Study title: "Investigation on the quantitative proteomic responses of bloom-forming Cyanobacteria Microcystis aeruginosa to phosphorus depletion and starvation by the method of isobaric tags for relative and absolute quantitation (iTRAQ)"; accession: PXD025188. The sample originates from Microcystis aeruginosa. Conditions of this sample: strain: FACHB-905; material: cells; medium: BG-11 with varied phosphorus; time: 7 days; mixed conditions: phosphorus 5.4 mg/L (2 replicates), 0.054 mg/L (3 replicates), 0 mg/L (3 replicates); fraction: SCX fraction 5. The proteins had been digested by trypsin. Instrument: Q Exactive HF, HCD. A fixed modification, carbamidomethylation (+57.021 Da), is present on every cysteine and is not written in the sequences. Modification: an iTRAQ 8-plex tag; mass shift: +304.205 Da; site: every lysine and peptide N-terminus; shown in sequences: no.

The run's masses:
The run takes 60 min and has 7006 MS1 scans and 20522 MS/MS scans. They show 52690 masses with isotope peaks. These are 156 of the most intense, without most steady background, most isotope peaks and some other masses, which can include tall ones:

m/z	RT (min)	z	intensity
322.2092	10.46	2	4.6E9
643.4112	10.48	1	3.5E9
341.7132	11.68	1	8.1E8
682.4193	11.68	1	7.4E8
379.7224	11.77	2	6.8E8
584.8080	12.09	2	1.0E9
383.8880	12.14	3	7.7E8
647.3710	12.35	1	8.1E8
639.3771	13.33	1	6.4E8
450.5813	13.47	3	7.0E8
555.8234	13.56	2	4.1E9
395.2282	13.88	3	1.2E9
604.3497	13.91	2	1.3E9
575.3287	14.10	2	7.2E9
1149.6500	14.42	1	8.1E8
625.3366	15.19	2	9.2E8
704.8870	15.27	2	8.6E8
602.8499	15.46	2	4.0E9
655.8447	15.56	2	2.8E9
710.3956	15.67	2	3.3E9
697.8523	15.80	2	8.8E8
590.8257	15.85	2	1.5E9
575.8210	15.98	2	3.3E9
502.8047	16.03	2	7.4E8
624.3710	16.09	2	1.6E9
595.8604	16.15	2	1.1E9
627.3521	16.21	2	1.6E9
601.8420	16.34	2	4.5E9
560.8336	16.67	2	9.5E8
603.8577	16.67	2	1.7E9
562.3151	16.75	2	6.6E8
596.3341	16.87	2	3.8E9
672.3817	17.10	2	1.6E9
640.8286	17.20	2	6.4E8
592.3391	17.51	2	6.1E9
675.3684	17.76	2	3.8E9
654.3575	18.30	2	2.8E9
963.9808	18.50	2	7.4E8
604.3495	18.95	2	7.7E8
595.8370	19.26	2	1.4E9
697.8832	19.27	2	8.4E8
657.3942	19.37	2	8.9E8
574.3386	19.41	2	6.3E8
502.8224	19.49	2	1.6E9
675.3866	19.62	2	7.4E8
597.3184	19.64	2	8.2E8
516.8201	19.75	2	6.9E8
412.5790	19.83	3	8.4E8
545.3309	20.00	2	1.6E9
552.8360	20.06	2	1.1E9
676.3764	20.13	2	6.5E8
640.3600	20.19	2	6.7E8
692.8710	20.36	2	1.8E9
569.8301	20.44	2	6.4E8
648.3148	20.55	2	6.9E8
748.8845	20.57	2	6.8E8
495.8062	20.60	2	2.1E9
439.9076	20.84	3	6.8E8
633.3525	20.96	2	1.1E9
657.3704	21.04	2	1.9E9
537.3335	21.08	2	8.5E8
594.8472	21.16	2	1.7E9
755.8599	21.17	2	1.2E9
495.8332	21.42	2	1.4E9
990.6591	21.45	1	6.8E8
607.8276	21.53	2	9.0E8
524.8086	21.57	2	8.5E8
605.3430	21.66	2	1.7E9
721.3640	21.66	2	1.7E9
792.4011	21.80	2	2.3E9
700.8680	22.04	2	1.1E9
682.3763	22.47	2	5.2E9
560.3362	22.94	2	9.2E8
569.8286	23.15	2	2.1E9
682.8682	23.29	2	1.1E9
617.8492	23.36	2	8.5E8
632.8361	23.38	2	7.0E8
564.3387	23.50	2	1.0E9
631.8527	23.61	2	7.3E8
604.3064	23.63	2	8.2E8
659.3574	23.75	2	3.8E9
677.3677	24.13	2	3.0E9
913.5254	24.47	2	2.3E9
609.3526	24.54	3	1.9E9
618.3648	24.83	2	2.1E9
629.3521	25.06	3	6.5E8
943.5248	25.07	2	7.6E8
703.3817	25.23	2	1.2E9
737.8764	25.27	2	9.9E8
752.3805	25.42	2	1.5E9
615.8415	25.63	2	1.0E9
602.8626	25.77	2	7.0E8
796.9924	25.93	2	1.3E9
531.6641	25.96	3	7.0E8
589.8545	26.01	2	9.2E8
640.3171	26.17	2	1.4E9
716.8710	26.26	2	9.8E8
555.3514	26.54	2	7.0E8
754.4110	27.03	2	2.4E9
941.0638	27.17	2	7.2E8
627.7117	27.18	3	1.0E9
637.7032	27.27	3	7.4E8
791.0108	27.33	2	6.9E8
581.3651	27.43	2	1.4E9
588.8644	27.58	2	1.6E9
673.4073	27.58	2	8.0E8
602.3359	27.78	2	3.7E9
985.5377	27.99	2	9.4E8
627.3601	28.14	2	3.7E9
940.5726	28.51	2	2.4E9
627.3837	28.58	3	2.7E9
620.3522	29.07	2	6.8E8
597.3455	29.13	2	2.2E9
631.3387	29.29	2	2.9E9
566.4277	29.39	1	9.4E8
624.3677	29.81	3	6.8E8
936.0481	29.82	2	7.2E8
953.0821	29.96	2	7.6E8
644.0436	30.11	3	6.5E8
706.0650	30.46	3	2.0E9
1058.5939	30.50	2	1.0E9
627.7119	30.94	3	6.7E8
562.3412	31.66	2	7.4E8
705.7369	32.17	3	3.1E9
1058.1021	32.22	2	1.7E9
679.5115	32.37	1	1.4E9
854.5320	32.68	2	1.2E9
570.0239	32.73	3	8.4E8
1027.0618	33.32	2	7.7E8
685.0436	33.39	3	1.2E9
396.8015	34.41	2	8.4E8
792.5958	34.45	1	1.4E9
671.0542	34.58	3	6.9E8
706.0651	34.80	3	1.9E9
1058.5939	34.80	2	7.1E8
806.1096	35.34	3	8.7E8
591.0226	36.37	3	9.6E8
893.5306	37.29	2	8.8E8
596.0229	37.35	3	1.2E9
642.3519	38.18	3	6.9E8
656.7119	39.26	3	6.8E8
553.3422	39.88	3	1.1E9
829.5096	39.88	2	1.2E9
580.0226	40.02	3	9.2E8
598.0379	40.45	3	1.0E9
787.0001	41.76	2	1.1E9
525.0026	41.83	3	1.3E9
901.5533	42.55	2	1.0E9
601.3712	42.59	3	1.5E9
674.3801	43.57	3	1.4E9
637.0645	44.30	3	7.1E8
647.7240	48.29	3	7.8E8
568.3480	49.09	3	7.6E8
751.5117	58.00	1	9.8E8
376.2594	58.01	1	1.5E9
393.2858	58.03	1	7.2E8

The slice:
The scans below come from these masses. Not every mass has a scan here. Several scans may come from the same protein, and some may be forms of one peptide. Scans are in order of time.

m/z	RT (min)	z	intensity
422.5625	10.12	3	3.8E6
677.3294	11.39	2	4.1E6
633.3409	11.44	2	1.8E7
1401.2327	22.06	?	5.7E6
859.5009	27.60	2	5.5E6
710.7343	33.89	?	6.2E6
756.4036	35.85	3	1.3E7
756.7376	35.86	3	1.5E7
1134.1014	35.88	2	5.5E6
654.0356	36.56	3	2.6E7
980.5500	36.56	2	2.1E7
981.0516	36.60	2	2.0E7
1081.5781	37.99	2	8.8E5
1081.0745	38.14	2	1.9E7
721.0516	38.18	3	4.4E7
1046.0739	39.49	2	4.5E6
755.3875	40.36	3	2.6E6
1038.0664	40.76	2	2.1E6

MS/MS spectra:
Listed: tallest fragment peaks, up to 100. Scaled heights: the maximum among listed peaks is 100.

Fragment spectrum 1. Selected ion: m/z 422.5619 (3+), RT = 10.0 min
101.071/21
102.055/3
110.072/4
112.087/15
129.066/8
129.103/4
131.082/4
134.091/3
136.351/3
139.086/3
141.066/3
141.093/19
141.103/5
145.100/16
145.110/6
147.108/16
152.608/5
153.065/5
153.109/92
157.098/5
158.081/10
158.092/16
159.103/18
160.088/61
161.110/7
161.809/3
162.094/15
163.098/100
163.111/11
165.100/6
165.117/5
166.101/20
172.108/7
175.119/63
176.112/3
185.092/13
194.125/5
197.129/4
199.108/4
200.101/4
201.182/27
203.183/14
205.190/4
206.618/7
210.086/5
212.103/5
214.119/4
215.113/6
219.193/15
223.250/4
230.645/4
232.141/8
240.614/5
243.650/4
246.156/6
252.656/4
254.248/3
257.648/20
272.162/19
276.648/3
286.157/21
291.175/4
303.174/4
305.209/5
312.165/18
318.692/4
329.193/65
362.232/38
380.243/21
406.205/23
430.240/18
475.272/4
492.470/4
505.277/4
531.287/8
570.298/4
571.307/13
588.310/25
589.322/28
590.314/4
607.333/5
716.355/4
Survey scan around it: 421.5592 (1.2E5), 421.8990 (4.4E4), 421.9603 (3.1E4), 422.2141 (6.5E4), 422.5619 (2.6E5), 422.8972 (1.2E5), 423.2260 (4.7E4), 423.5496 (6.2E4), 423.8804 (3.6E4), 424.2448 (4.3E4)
Matched peaks:
112.087  immonium R-17
158.092  y1-17
165.100  y3^2
175.119  y1
206.618  y4-18^2
215.113  y2-17
232.141  y2
305.209  intact tag
312.165  y3-17
329.193  y3
362.232  b1
430.240  y4
531.287  y5
570.298  y6-18
588.310  y6
589.322  b4-18
607.333  b4
ID: GSTGAGTTPGR
Estimated confidence: 99%

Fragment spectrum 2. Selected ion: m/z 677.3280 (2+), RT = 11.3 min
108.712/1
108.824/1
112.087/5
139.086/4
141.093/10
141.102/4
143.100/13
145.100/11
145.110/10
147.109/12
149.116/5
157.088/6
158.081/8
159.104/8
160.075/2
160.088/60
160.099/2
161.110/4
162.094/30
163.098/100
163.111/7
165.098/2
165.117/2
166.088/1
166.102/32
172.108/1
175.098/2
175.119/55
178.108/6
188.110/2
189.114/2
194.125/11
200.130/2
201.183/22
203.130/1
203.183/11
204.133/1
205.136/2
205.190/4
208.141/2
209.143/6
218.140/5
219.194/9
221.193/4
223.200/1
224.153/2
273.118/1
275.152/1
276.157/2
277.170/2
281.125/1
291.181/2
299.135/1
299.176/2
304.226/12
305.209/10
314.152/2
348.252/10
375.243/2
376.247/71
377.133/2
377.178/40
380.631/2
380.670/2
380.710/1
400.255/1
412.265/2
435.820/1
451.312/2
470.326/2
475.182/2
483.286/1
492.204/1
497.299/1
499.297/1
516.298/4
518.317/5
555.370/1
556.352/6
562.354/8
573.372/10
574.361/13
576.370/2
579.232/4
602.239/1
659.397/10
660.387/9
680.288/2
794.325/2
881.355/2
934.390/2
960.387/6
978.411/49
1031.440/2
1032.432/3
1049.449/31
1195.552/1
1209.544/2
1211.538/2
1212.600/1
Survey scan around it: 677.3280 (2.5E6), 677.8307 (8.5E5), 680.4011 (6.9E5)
Matched peaks:
112.087  immonium R-17
175.119  y1
273.118  y2-17
281.125  int PSN-18
299.135  int PSN
305.209  intact tag
348.252  a1
376.247  b1
377.178  y3
475.182  y4-17
492.204  y4
579.232  y5
602.239  int PSNTSD
680.288  y6
794.325  y7
881.355  y8
960.387  y9-18
978.411  y9
ID: APSNTSDSDR
Estimated confidence: 99%

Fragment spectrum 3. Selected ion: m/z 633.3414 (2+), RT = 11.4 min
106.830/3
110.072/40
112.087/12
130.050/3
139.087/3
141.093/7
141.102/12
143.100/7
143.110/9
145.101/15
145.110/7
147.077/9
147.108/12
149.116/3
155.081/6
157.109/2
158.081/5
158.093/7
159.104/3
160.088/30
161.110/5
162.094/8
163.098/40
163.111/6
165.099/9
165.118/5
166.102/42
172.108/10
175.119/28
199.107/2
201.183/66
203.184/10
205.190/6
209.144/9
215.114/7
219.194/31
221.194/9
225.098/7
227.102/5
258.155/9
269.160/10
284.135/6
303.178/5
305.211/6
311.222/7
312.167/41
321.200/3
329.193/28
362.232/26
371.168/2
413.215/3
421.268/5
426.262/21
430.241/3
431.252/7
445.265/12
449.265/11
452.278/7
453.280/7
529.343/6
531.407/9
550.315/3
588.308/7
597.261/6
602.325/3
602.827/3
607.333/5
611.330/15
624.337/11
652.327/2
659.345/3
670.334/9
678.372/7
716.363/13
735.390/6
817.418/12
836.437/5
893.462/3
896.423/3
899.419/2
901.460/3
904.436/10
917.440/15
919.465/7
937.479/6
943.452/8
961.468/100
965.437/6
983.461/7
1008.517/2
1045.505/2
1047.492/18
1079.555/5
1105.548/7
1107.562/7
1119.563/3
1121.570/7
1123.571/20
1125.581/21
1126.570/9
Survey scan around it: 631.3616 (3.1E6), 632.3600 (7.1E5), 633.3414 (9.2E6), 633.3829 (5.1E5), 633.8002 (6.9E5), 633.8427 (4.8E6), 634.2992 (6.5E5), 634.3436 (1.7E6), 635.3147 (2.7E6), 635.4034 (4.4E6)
The same neutral mass as scan 1, in a different charge state. The peaks in common include that scan's b1, b4, y1, y3, y4 and y6.
Matched peaks:
112.087  immonium R-17
157.109  y1-18
158.093  y1-17
175.119  y1
215.114  y2-17
305.211  intact tag
312.167  y3-17
329.193  y3
362.232  b1
413.215  y4-17
421.268  a2
430.241  y4
431.252  b2-18
449.265  b2
550.315  b3
588.308  y6
607.333  b4
624.337  precursor-18^2
659.345  y7
678.372  b5
716.363  y8
735.390  b6
817.418  y9
836.437  b7
904.436  y10
919.465  b8-18
937.479  b8
ID: GSTGAGTTPGR
Estimated confidence: 99%

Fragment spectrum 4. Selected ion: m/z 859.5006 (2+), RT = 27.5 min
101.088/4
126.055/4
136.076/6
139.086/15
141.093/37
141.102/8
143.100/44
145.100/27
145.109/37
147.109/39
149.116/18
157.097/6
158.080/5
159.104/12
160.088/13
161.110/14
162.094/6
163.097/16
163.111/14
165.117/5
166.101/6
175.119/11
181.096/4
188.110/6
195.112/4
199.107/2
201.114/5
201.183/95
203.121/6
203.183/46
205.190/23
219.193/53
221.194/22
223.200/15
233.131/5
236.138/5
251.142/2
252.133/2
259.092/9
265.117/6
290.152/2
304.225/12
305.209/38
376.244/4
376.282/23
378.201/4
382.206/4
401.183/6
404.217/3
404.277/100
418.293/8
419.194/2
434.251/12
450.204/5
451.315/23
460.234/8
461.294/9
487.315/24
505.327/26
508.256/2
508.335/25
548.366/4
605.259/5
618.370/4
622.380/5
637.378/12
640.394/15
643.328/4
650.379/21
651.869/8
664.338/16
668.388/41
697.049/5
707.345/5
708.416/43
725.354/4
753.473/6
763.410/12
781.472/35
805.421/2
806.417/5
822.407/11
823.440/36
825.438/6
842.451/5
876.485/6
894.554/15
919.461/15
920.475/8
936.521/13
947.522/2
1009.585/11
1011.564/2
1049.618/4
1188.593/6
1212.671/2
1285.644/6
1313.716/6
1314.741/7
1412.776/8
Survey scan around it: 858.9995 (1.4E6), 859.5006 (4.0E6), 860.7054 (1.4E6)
Matched peaks:
136.076  immonium Y
305.209  intact tag
418.293  b1
451.315  y1
487.315  b2-18
505.327  b2
637.378  y3
640.394  a3
650.379  b3-18
668.388  b3
753.473  a4
781.472  b4
894.554  b5
1049.618  y6
1212.671  y7
ID: LSYILWGEK with an M+1 precursor
Estimated confidence: 90%

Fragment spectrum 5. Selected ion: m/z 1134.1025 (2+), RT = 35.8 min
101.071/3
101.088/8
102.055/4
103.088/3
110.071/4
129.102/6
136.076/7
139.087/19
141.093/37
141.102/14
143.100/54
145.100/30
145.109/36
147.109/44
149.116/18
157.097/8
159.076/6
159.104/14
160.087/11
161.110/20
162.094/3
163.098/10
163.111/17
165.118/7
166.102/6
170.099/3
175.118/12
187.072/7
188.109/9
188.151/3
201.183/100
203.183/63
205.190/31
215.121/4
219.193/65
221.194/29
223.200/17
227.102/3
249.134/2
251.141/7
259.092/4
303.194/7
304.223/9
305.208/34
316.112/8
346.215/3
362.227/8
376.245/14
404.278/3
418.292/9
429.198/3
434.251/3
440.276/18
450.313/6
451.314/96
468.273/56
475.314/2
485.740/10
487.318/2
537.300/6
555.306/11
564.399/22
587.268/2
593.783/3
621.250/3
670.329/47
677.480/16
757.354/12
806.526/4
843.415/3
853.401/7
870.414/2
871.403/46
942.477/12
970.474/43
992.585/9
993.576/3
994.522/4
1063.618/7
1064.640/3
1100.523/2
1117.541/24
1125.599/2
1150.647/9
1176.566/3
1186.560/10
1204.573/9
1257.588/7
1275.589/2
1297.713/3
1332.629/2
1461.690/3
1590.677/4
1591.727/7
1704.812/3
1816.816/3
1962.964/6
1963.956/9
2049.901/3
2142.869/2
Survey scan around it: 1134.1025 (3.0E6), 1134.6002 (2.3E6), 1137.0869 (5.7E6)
Matched peaks:
102.055  immonium E
136.076  immonium Y
305.208  intact tag
316.112  int GEE
429.198  int GEEL
440.276  a1
451.314  y1
468.273  b1
537.300  b2-18
555.306  b2
564.399  y2
670.329  b3
677.480  y3
757.354  b4
806.526  y4
853.401  b5-18
871.403  b5
942.477  a6
970.474  b6
992.585  y6
1063.618  y7
1100.523  b7-17
1117.541  b7
1125.599  precursor-17^2
1150.647  y8
1186.560  b8-18
1204.573  b8
1257.588  b9-18
1275.589  b9
1297.713  y9
1332.629  b10
1461.690  b11
ID: YSDSNVFSAGEELIK
Estimated confidence: 99%

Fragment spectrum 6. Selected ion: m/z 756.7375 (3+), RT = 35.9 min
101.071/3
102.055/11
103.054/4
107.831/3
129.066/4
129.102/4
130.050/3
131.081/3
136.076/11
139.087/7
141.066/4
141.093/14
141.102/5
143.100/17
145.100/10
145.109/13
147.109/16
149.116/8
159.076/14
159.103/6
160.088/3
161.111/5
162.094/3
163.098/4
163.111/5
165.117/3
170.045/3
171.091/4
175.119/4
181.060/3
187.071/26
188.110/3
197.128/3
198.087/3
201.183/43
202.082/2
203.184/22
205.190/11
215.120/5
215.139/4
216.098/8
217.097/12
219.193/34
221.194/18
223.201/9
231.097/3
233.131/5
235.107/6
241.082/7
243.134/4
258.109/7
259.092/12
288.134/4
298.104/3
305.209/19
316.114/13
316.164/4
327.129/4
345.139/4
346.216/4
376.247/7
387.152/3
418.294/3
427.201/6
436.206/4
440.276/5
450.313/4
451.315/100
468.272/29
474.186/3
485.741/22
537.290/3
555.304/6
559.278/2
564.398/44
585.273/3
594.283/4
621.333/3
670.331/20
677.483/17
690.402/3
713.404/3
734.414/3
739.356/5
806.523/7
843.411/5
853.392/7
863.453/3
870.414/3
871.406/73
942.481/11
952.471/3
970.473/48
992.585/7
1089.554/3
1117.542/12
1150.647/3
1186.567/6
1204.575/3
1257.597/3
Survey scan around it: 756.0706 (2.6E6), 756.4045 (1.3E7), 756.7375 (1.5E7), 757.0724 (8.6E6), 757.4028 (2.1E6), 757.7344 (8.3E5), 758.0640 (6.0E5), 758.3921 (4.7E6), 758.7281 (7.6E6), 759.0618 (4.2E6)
Matched peaks:
101.071  int AG-28
102.055  immonium E
129.066  int AG
131.081  int SA-28
136.076  immonium Y
141.066  int SA-18
159.076  int SA
187.071  int GE
198.087  int SAG-18
202.082  int SN
215.139  int EL-28
216.098  int SAG
217.097  int FS-18
231.097  int EE-28
235.107  int FS
241.082  int EE-18
243.134  int EL
258.109  int AGE
259.092  int EE
298.104  int GEE-18
305.209  intact tag
316.114  int GEE
345.139  int SAGE
440.276  a1
451.315  y1
468.272  b1
537.290  b2-18
555.304  b2
564.398  y2
670.331  b3
677.483  y3
739.356  b4-18
806.523  y4
843.411  a5
853.392  b5-18
871.406  b5
942.481  a6
970.473  b6
992.585  y6
1117.542  b7
1150.647  y8
1186.567  b8-18
1204.575  b8
1257.597  b9-18
ID: YSDSNVFSAGEELIK with an M+1 precursor
Estimated confidence: 99%

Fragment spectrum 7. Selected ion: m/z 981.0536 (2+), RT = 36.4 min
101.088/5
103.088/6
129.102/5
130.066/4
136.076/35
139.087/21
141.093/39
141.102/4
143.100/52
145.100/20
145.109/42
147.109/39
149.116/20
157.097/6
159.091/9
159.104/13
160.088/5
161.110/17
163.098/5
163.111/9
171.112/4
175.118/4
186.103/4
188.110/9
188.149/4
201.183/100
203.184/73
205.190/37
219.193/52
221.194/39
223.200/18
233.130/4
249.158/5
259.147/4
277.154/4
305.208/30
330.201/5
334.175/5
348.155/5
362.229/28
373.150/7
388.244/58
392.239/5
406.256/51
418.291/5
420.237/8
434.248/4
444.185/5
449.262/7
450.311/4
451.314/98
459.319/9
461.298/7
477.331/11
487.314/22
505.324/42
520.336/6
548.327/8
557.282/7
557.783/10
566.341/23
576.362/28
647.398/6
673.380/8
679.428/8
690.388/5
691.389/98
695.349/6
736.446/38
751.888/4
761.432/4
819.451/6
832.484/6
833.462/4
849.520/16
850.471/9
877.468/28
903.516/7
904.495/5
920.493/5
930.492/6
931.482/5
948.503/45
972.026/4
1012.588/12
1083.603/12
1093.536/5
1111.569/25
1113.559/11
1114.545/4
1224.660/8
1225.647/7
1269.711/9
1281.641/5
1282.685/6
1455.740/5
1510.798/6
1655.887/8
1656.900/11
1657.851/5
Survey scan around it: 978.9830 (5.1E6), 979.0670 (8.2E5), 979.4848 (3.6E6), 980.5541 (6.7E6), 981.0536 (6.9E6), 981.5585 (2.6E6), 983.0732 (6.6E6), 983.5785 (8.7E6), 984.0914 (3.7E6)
Matched peaks:
136.076  immonium Y
159.091  immonium W
305.208  intact tag
334.175  int YIG
373.150  int ADW
406.256  b1
444.185  int ADWA
451.314  y1
477.331  a2
487.314  b2-18
505.324  b2
548.327  y2-18
566.341  y2
576.362  b3
673.380  b4-18
679.428  y3
691.389  b4
736.446  y4
849.520  y5
877.468  b5
930.492  b6-18
948.503  b6
972.026  precursor-17^2
1012.588  y6
1111.569  b7
1224.660  b8
1269.711  y8
ID: TVADWAYIGIDK with an M+1 precursor
Estimated confidence: 99%

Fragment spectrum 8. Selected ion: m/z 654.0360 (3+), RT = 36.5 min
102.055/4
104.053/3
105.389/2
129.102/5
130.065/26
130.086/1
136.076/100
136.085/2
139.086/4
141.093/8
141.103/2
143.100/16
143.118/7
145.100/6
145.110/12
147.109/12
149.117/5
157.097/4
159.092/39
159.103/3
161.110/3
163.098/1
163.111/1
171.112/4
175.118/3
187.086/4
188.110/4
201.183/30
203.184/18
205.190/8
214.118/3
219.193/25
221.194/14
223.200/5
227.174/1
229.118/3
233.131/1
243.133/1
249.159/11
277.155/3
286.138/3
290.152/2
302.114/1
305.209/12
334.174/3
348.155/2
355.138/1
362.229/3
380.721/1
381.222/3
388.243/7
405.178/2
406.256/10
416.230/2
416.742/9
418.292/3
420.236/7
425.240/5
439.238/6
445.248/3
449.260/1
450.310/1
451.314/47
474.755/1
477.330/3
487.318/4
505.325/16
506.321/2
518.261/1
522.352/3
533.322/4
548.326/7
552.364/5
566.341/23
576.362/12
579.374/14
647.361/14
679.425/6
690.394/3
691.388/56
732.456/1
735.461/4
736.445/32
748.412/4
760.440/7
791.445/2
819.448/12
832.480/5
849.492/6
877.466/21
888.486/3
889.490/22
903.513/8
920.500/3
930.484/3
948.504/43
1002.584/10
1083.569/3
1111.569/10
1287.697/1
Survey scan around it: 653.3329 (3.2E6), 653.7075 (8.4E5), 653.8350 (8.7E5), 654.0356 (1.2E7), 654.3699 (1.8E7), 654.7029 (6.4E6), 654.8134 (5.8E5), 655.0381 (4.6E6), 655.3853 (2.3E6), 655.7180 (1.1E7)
Matched peaks:
136.076  immonium Y
143.118  int VA-28
159.092  immonium W
171.112  int VA
229.118  int ID
249.159  int YI-28
277.155  int YI
286.138  int VAD
302.114  int DW
305.209  intact tag
334.174  int YIG
406.256  b1
451.314  y1
477.330  a2
487.318  b2-18
505.325  b2
548.326  y2-18
566.341  y2
576.362  b3
679.425  y3
691.388  b4
736.445  y4
877.466  b5
930.484  b6-18
948.504  b6
1083.569  a7
1111.569  b7
ID: TVADWAYIGIDK
Estimated confidence: 99%

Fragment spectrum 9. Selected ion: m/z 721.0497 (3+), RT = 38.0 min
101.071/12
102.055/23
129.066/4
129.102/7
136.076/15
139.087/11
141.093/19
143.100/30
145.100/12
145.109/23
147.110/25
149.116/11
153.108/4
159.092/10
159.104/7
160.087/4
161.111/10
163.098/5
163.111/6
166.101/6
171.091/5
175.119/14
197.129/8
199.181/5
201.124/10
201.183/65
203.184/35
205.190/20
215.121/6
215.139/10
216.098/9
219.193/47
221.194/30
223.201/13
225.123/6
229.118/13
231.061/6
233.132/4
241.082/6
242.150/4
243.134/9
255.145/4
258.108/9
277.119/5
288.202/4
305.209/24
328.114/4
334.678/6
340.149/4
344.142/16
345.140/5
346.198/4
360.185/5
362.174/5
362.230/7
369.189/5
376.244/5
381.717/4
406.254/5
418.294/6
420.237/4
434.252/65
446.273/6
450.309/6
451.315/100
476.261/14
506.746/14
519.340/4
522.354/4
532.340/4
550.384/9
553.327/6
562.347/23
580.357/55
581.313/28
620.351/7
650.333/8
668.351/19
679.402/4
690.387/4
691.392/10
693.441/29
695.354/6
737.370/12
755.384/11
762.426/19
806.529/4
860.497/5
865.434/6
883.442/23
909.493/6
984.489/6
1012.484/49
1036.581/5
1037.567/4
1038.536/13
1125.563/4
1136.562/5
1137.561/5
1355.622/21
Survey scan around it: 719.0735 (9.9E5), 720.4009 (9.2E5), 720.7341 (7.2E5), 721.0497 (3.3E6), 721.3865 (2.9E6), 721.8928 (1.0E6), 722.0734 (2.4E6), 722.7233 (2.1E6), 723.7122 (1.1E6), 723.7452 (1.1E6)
Matched peaks:
101.071  immonium Q
102.055  immonium E
305.209  intact tag
344.142  int IDD
345.140  int SQE
406.254  a1
434.252  b1
451.315  y1
553.327  a2
562.347  y2-18
580.357  y2
581.313  b2
650.333  b3-18
668.351  b3
693.441  y3
737.370  b4-18
755.384  b4
806.529  y4
865.434  b5-18
883.442  b5
984.489  a6
1012.484  b6
1036.581  y6
1125.563  b7
1355.622  b9
ID: EFSSQEIDDLLEK
Estimated confidence: 99%

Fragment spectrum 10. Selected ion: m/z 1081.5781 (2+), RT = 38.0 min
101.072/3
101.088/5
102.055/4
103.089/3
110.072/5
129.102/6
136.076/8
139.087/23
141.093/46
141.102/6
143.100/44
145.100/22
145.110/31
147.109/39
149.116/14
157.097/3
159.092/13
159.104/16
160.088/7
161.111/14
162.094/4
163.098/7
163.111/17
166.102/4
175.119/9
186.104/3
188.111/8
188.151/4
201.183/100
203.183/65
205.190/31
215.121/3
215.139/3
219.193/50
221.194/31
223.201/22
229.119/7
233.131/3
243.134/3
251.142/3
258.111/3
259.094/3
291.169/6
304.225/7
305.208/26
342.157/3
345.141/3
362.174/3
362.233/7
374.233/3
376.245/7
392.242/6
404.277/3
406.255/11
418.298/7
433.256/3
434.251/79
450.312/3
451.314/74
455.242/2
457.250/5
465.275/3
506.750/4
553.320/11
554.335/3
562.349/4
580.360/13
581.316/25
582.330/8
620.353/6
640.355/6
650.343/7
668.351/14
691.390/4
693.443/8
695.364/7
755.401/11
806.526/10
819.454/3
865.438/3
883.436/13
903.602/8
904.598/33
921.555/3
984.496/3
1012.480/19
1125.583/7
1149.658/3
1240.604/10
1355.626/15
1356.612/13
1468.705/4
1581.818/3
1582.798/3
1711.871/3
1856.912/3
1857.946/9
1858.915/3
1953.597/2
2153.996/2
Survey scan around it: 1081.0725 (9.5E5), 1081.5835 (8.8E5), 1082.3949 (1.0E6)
Matched peaks:
101.072  immonium Q
102.055  immonium E
345.141  int SQE
406.255  a1
434.251  b1
451.314  y1
553.320  a2
562.349  y2-18
580.360  y2
581.316  b2
640.355  a3
650.343  b3-18
668.351  b3
693.443  y3
695.364  y9-17^2
755.401  b4
806.526  y4
865.438  b5-18
883.436  b5
921.555  y5
984.496  a6
1012.480  b6
1125.583  b7
1149.658  y7
1240.604  b8
1355.626  b9
1468.705  b10
1581.818  b11
ID: EFSSQEIDDLLEK with an M+1 precursor
Estimated confidence: 99%

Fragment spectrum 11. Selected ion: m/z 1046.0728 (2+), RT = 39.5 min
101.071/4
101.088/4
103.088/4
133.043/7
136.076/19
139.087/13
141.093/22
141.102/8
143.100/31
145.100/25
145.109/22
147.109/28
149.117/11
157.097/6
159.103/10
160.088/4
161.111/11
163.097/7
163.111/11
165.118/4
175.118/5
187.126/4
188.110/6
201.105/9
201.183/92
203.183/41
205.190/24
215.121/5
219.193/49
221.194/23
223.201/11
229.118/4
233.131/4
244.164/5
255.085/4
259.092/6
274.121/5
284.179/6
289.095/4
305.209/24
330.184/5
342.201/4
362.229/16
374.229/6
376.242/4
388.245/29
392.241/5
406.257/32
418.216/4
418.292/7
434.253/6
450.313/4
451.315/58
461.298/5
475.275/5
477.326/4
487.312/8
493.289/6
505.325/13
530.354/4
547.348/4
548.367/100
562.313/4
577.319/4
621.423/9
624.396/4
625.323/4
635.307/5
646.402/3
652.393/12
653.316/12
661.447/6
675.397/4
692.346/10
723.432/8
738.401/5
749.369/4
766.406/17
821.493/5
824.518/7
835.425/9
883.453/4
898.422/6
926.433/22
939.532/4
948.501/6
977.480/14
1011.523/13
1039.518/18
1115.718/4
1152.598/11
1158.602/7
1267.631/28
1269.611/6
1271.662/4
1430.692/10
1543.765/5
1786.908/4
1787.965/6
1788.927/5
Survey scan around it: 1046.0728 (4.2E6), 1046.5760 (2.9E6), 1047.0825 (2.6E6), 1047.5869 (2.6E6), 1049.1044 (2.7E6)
Matched peaks:
133.043  immonium C(cam)
136.076  immonium Y
305.209  intact tag
342.201  int LID
406.257  b1
451.315  y1
475.275  b2-18
493.289  b2
530.354  y2-18
548.367  y2
625.323  a3
635.307  b3-18
653.316  b3
661.447  y3
766.406  b4
824.518  y4
926.433  b5
939.532  y5
1011.523  a6
1039.518  b6
1152.598  b7
1267.631  b8
1430.692  b9
1543.765  b10
ID: TSCLCLIDYLPK
Estimated confidence: 99%

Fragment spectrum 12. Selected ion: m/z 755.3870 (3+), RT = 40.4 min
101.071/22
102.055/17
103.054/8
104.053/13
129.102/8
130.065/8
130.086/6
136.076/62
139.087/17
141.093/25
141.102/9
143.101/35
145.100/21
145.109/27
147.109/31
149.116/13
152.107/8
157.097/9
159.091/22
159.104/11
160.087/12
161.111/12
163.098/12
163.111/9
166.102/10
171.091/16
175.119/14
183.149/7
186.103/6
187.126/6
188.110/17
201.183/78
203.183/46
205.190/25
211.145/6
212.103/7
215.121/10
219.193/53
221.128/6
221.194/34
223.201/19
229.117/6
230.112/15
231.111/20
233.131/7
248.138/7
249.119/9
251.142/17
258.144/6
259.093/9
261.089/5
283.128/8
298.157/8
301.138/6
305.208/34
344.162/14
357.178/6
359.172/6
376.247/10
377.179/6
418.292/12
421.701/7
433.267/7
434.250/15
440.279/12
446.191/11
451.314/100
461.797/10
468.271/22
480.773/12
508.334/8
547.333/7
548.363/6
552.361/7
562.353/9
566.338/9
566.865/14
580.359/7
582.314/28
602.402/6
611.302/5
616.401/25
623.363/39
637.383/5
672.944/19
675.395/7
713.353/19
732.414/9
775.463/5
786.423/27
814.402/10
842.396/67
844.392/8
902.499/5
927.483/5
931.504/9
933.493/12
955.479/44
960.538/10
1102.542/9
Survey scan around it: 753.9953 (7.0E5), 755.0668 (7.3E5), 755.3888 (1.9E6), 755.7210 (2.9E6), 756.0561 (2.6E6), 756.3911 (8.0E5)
Matched peaks:
101.071  immonium Q
102.055  immonium E
104.053  immonium M
136.076  immonium Y
305.208  intact tag
377.179  int FTQ
440.279  a1
451.314  y1
468.271  b1
566.338  y2
582.314  b2
623.363  y3
713.353  b3
786.423  y4
814.402  a4
842.396  b4
927.483  a5
933.493  y5
955.479  b5
1102.542  b6
ID: YNMELFTQFYGDK
Estimated confidence: 99%

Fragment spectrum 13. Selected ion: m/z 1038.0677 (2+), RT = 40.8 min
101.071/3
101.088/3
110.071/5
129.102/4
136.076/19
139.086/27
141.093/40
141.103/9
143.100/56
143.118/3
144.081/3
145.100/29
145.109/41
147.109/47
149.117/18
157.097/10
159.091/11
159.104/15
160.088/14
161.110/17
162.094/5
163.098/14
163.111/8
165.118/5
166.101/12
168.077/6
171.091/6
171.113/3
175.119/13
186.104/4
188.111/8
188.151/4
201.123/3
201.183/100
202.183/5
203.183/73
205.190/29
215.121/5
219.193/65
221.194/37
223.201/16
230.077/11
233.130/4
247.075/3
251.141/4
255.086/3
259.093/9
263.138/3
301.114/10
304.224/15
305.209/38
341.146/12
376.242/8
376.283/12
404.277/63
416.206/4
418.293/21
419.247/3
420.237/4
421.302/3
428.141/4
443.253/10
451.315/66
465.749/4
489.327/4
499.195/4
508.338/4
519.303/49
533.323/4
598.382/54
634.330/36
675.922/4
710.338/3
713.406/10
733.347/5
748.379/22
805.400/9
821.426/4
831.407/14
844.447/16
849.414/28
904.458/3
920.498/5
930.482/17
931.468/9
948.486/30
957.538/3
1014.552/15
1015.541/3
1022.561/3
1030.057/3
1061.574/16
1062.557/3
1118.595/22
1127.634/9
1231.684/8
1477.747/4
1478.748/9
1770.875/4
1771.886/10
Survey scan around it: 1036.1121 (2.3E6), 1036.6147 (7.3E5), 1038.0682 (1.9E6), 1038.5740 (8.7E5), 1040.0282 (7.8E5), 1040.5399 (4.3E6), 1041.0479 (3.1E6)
Matched peaks:
305.209  intact tag
376.283  a1
404.277  b1
451.315  y1
519.303  b2
598.382  y2
634.330  b3
713.406  y3
748.379  b4
821.426  a5
831.407  b5-18
844.447  y4
849.414  b5
920.498  a6
930.482  b6-18
931.468  b6-17
948.486  b6
957.538  y5
1014.552  y6
1061.574  b7
1118.595  b8
1127.634  y7
1231.684  b9
1477.747  b11
ID: VDDNTVLGIMDFK
Estimated confidence: 99%

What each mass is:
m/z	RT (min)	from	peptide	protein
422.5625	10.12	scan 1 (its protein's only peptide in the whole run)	GSTGAGTTPGR	rplC (rests on one peptide)
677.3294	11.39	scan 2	APSNTSDSDR	mcnE
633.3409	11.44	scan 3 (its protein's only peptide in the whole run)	GSTGAGTTPGR	rplC (rests on one peptide)
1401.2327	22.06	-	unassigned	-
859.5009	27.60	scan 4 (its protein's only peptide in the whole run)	LSYILWGEK with an M+1 precursor	Putative restriction endonuclease domain-containing protein (B0JG09) (rests on one peptide)
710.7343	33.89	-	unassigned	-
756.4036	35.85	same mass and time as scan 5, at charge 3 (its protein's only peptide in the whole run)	YSDSNVFSAGEELIK	Uncharacterized protein (B0JJS8) (rests on one peptide)
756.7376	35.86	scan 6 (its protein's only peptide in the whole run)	YSDSNVFSAGEELIK with an M+1 precursor	Uncharacterized protein (B0JJS8) (rests on one peptide)
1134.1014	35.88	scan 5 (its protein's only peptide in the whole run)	YSDSNVFSAGEELIK	Uncharacterized protein (B0JJS8) (rests on one peptide)
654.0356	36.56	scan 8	TVADWAYIGIDK	CHAD domain-containing protein (B0JJL7)
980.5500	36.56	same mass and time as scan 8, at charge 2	TVADWAYIGIDK	CHAD domain-containing protein (B0JJL7)
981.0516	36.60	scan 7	TVADWAYIGIDK with an M+1 precursor	CHAD domain-containing protein (B0JJL7)
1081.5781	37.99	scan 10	EFSSQEIDDLLEK with an M+1 precursor	CHAD domain-containing protein (B0JJL7)
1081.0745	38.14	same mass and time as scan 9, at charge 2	EFSSQEIDDLLEK	CHAD domain-containing protein (B0JJL7)
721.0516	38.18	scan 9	EFSSQEIDDLLEK	CHAD domain-containing protein (B0JJL7)
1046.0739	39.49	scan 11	TSCLCLIDYLPK	mcnE
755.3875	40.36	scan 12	YNMELFTQFYGDK	CHAD domain-containing protein (B0JJL7)
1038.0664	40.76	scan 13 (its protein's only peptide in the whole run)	VDDNTVLGIMDFK	DUF4334 domain-containing protein (B0JIV0) (rests on one peptide)

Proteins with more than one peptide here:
- Scans 2 and 11: 2 peptides of McnE protein (mcnE, B0JJW8). These scans cover residues 1043-1052 and 1332-1343 of its 1418 residues.
- Scans 7, 8, 9, 10 and 12: 3 peptides of CHAD domain-containing protein (MAE_28370, B0JJL7). These scans cover residues 11-22, 197-209 and 226-238 of its 334 residues.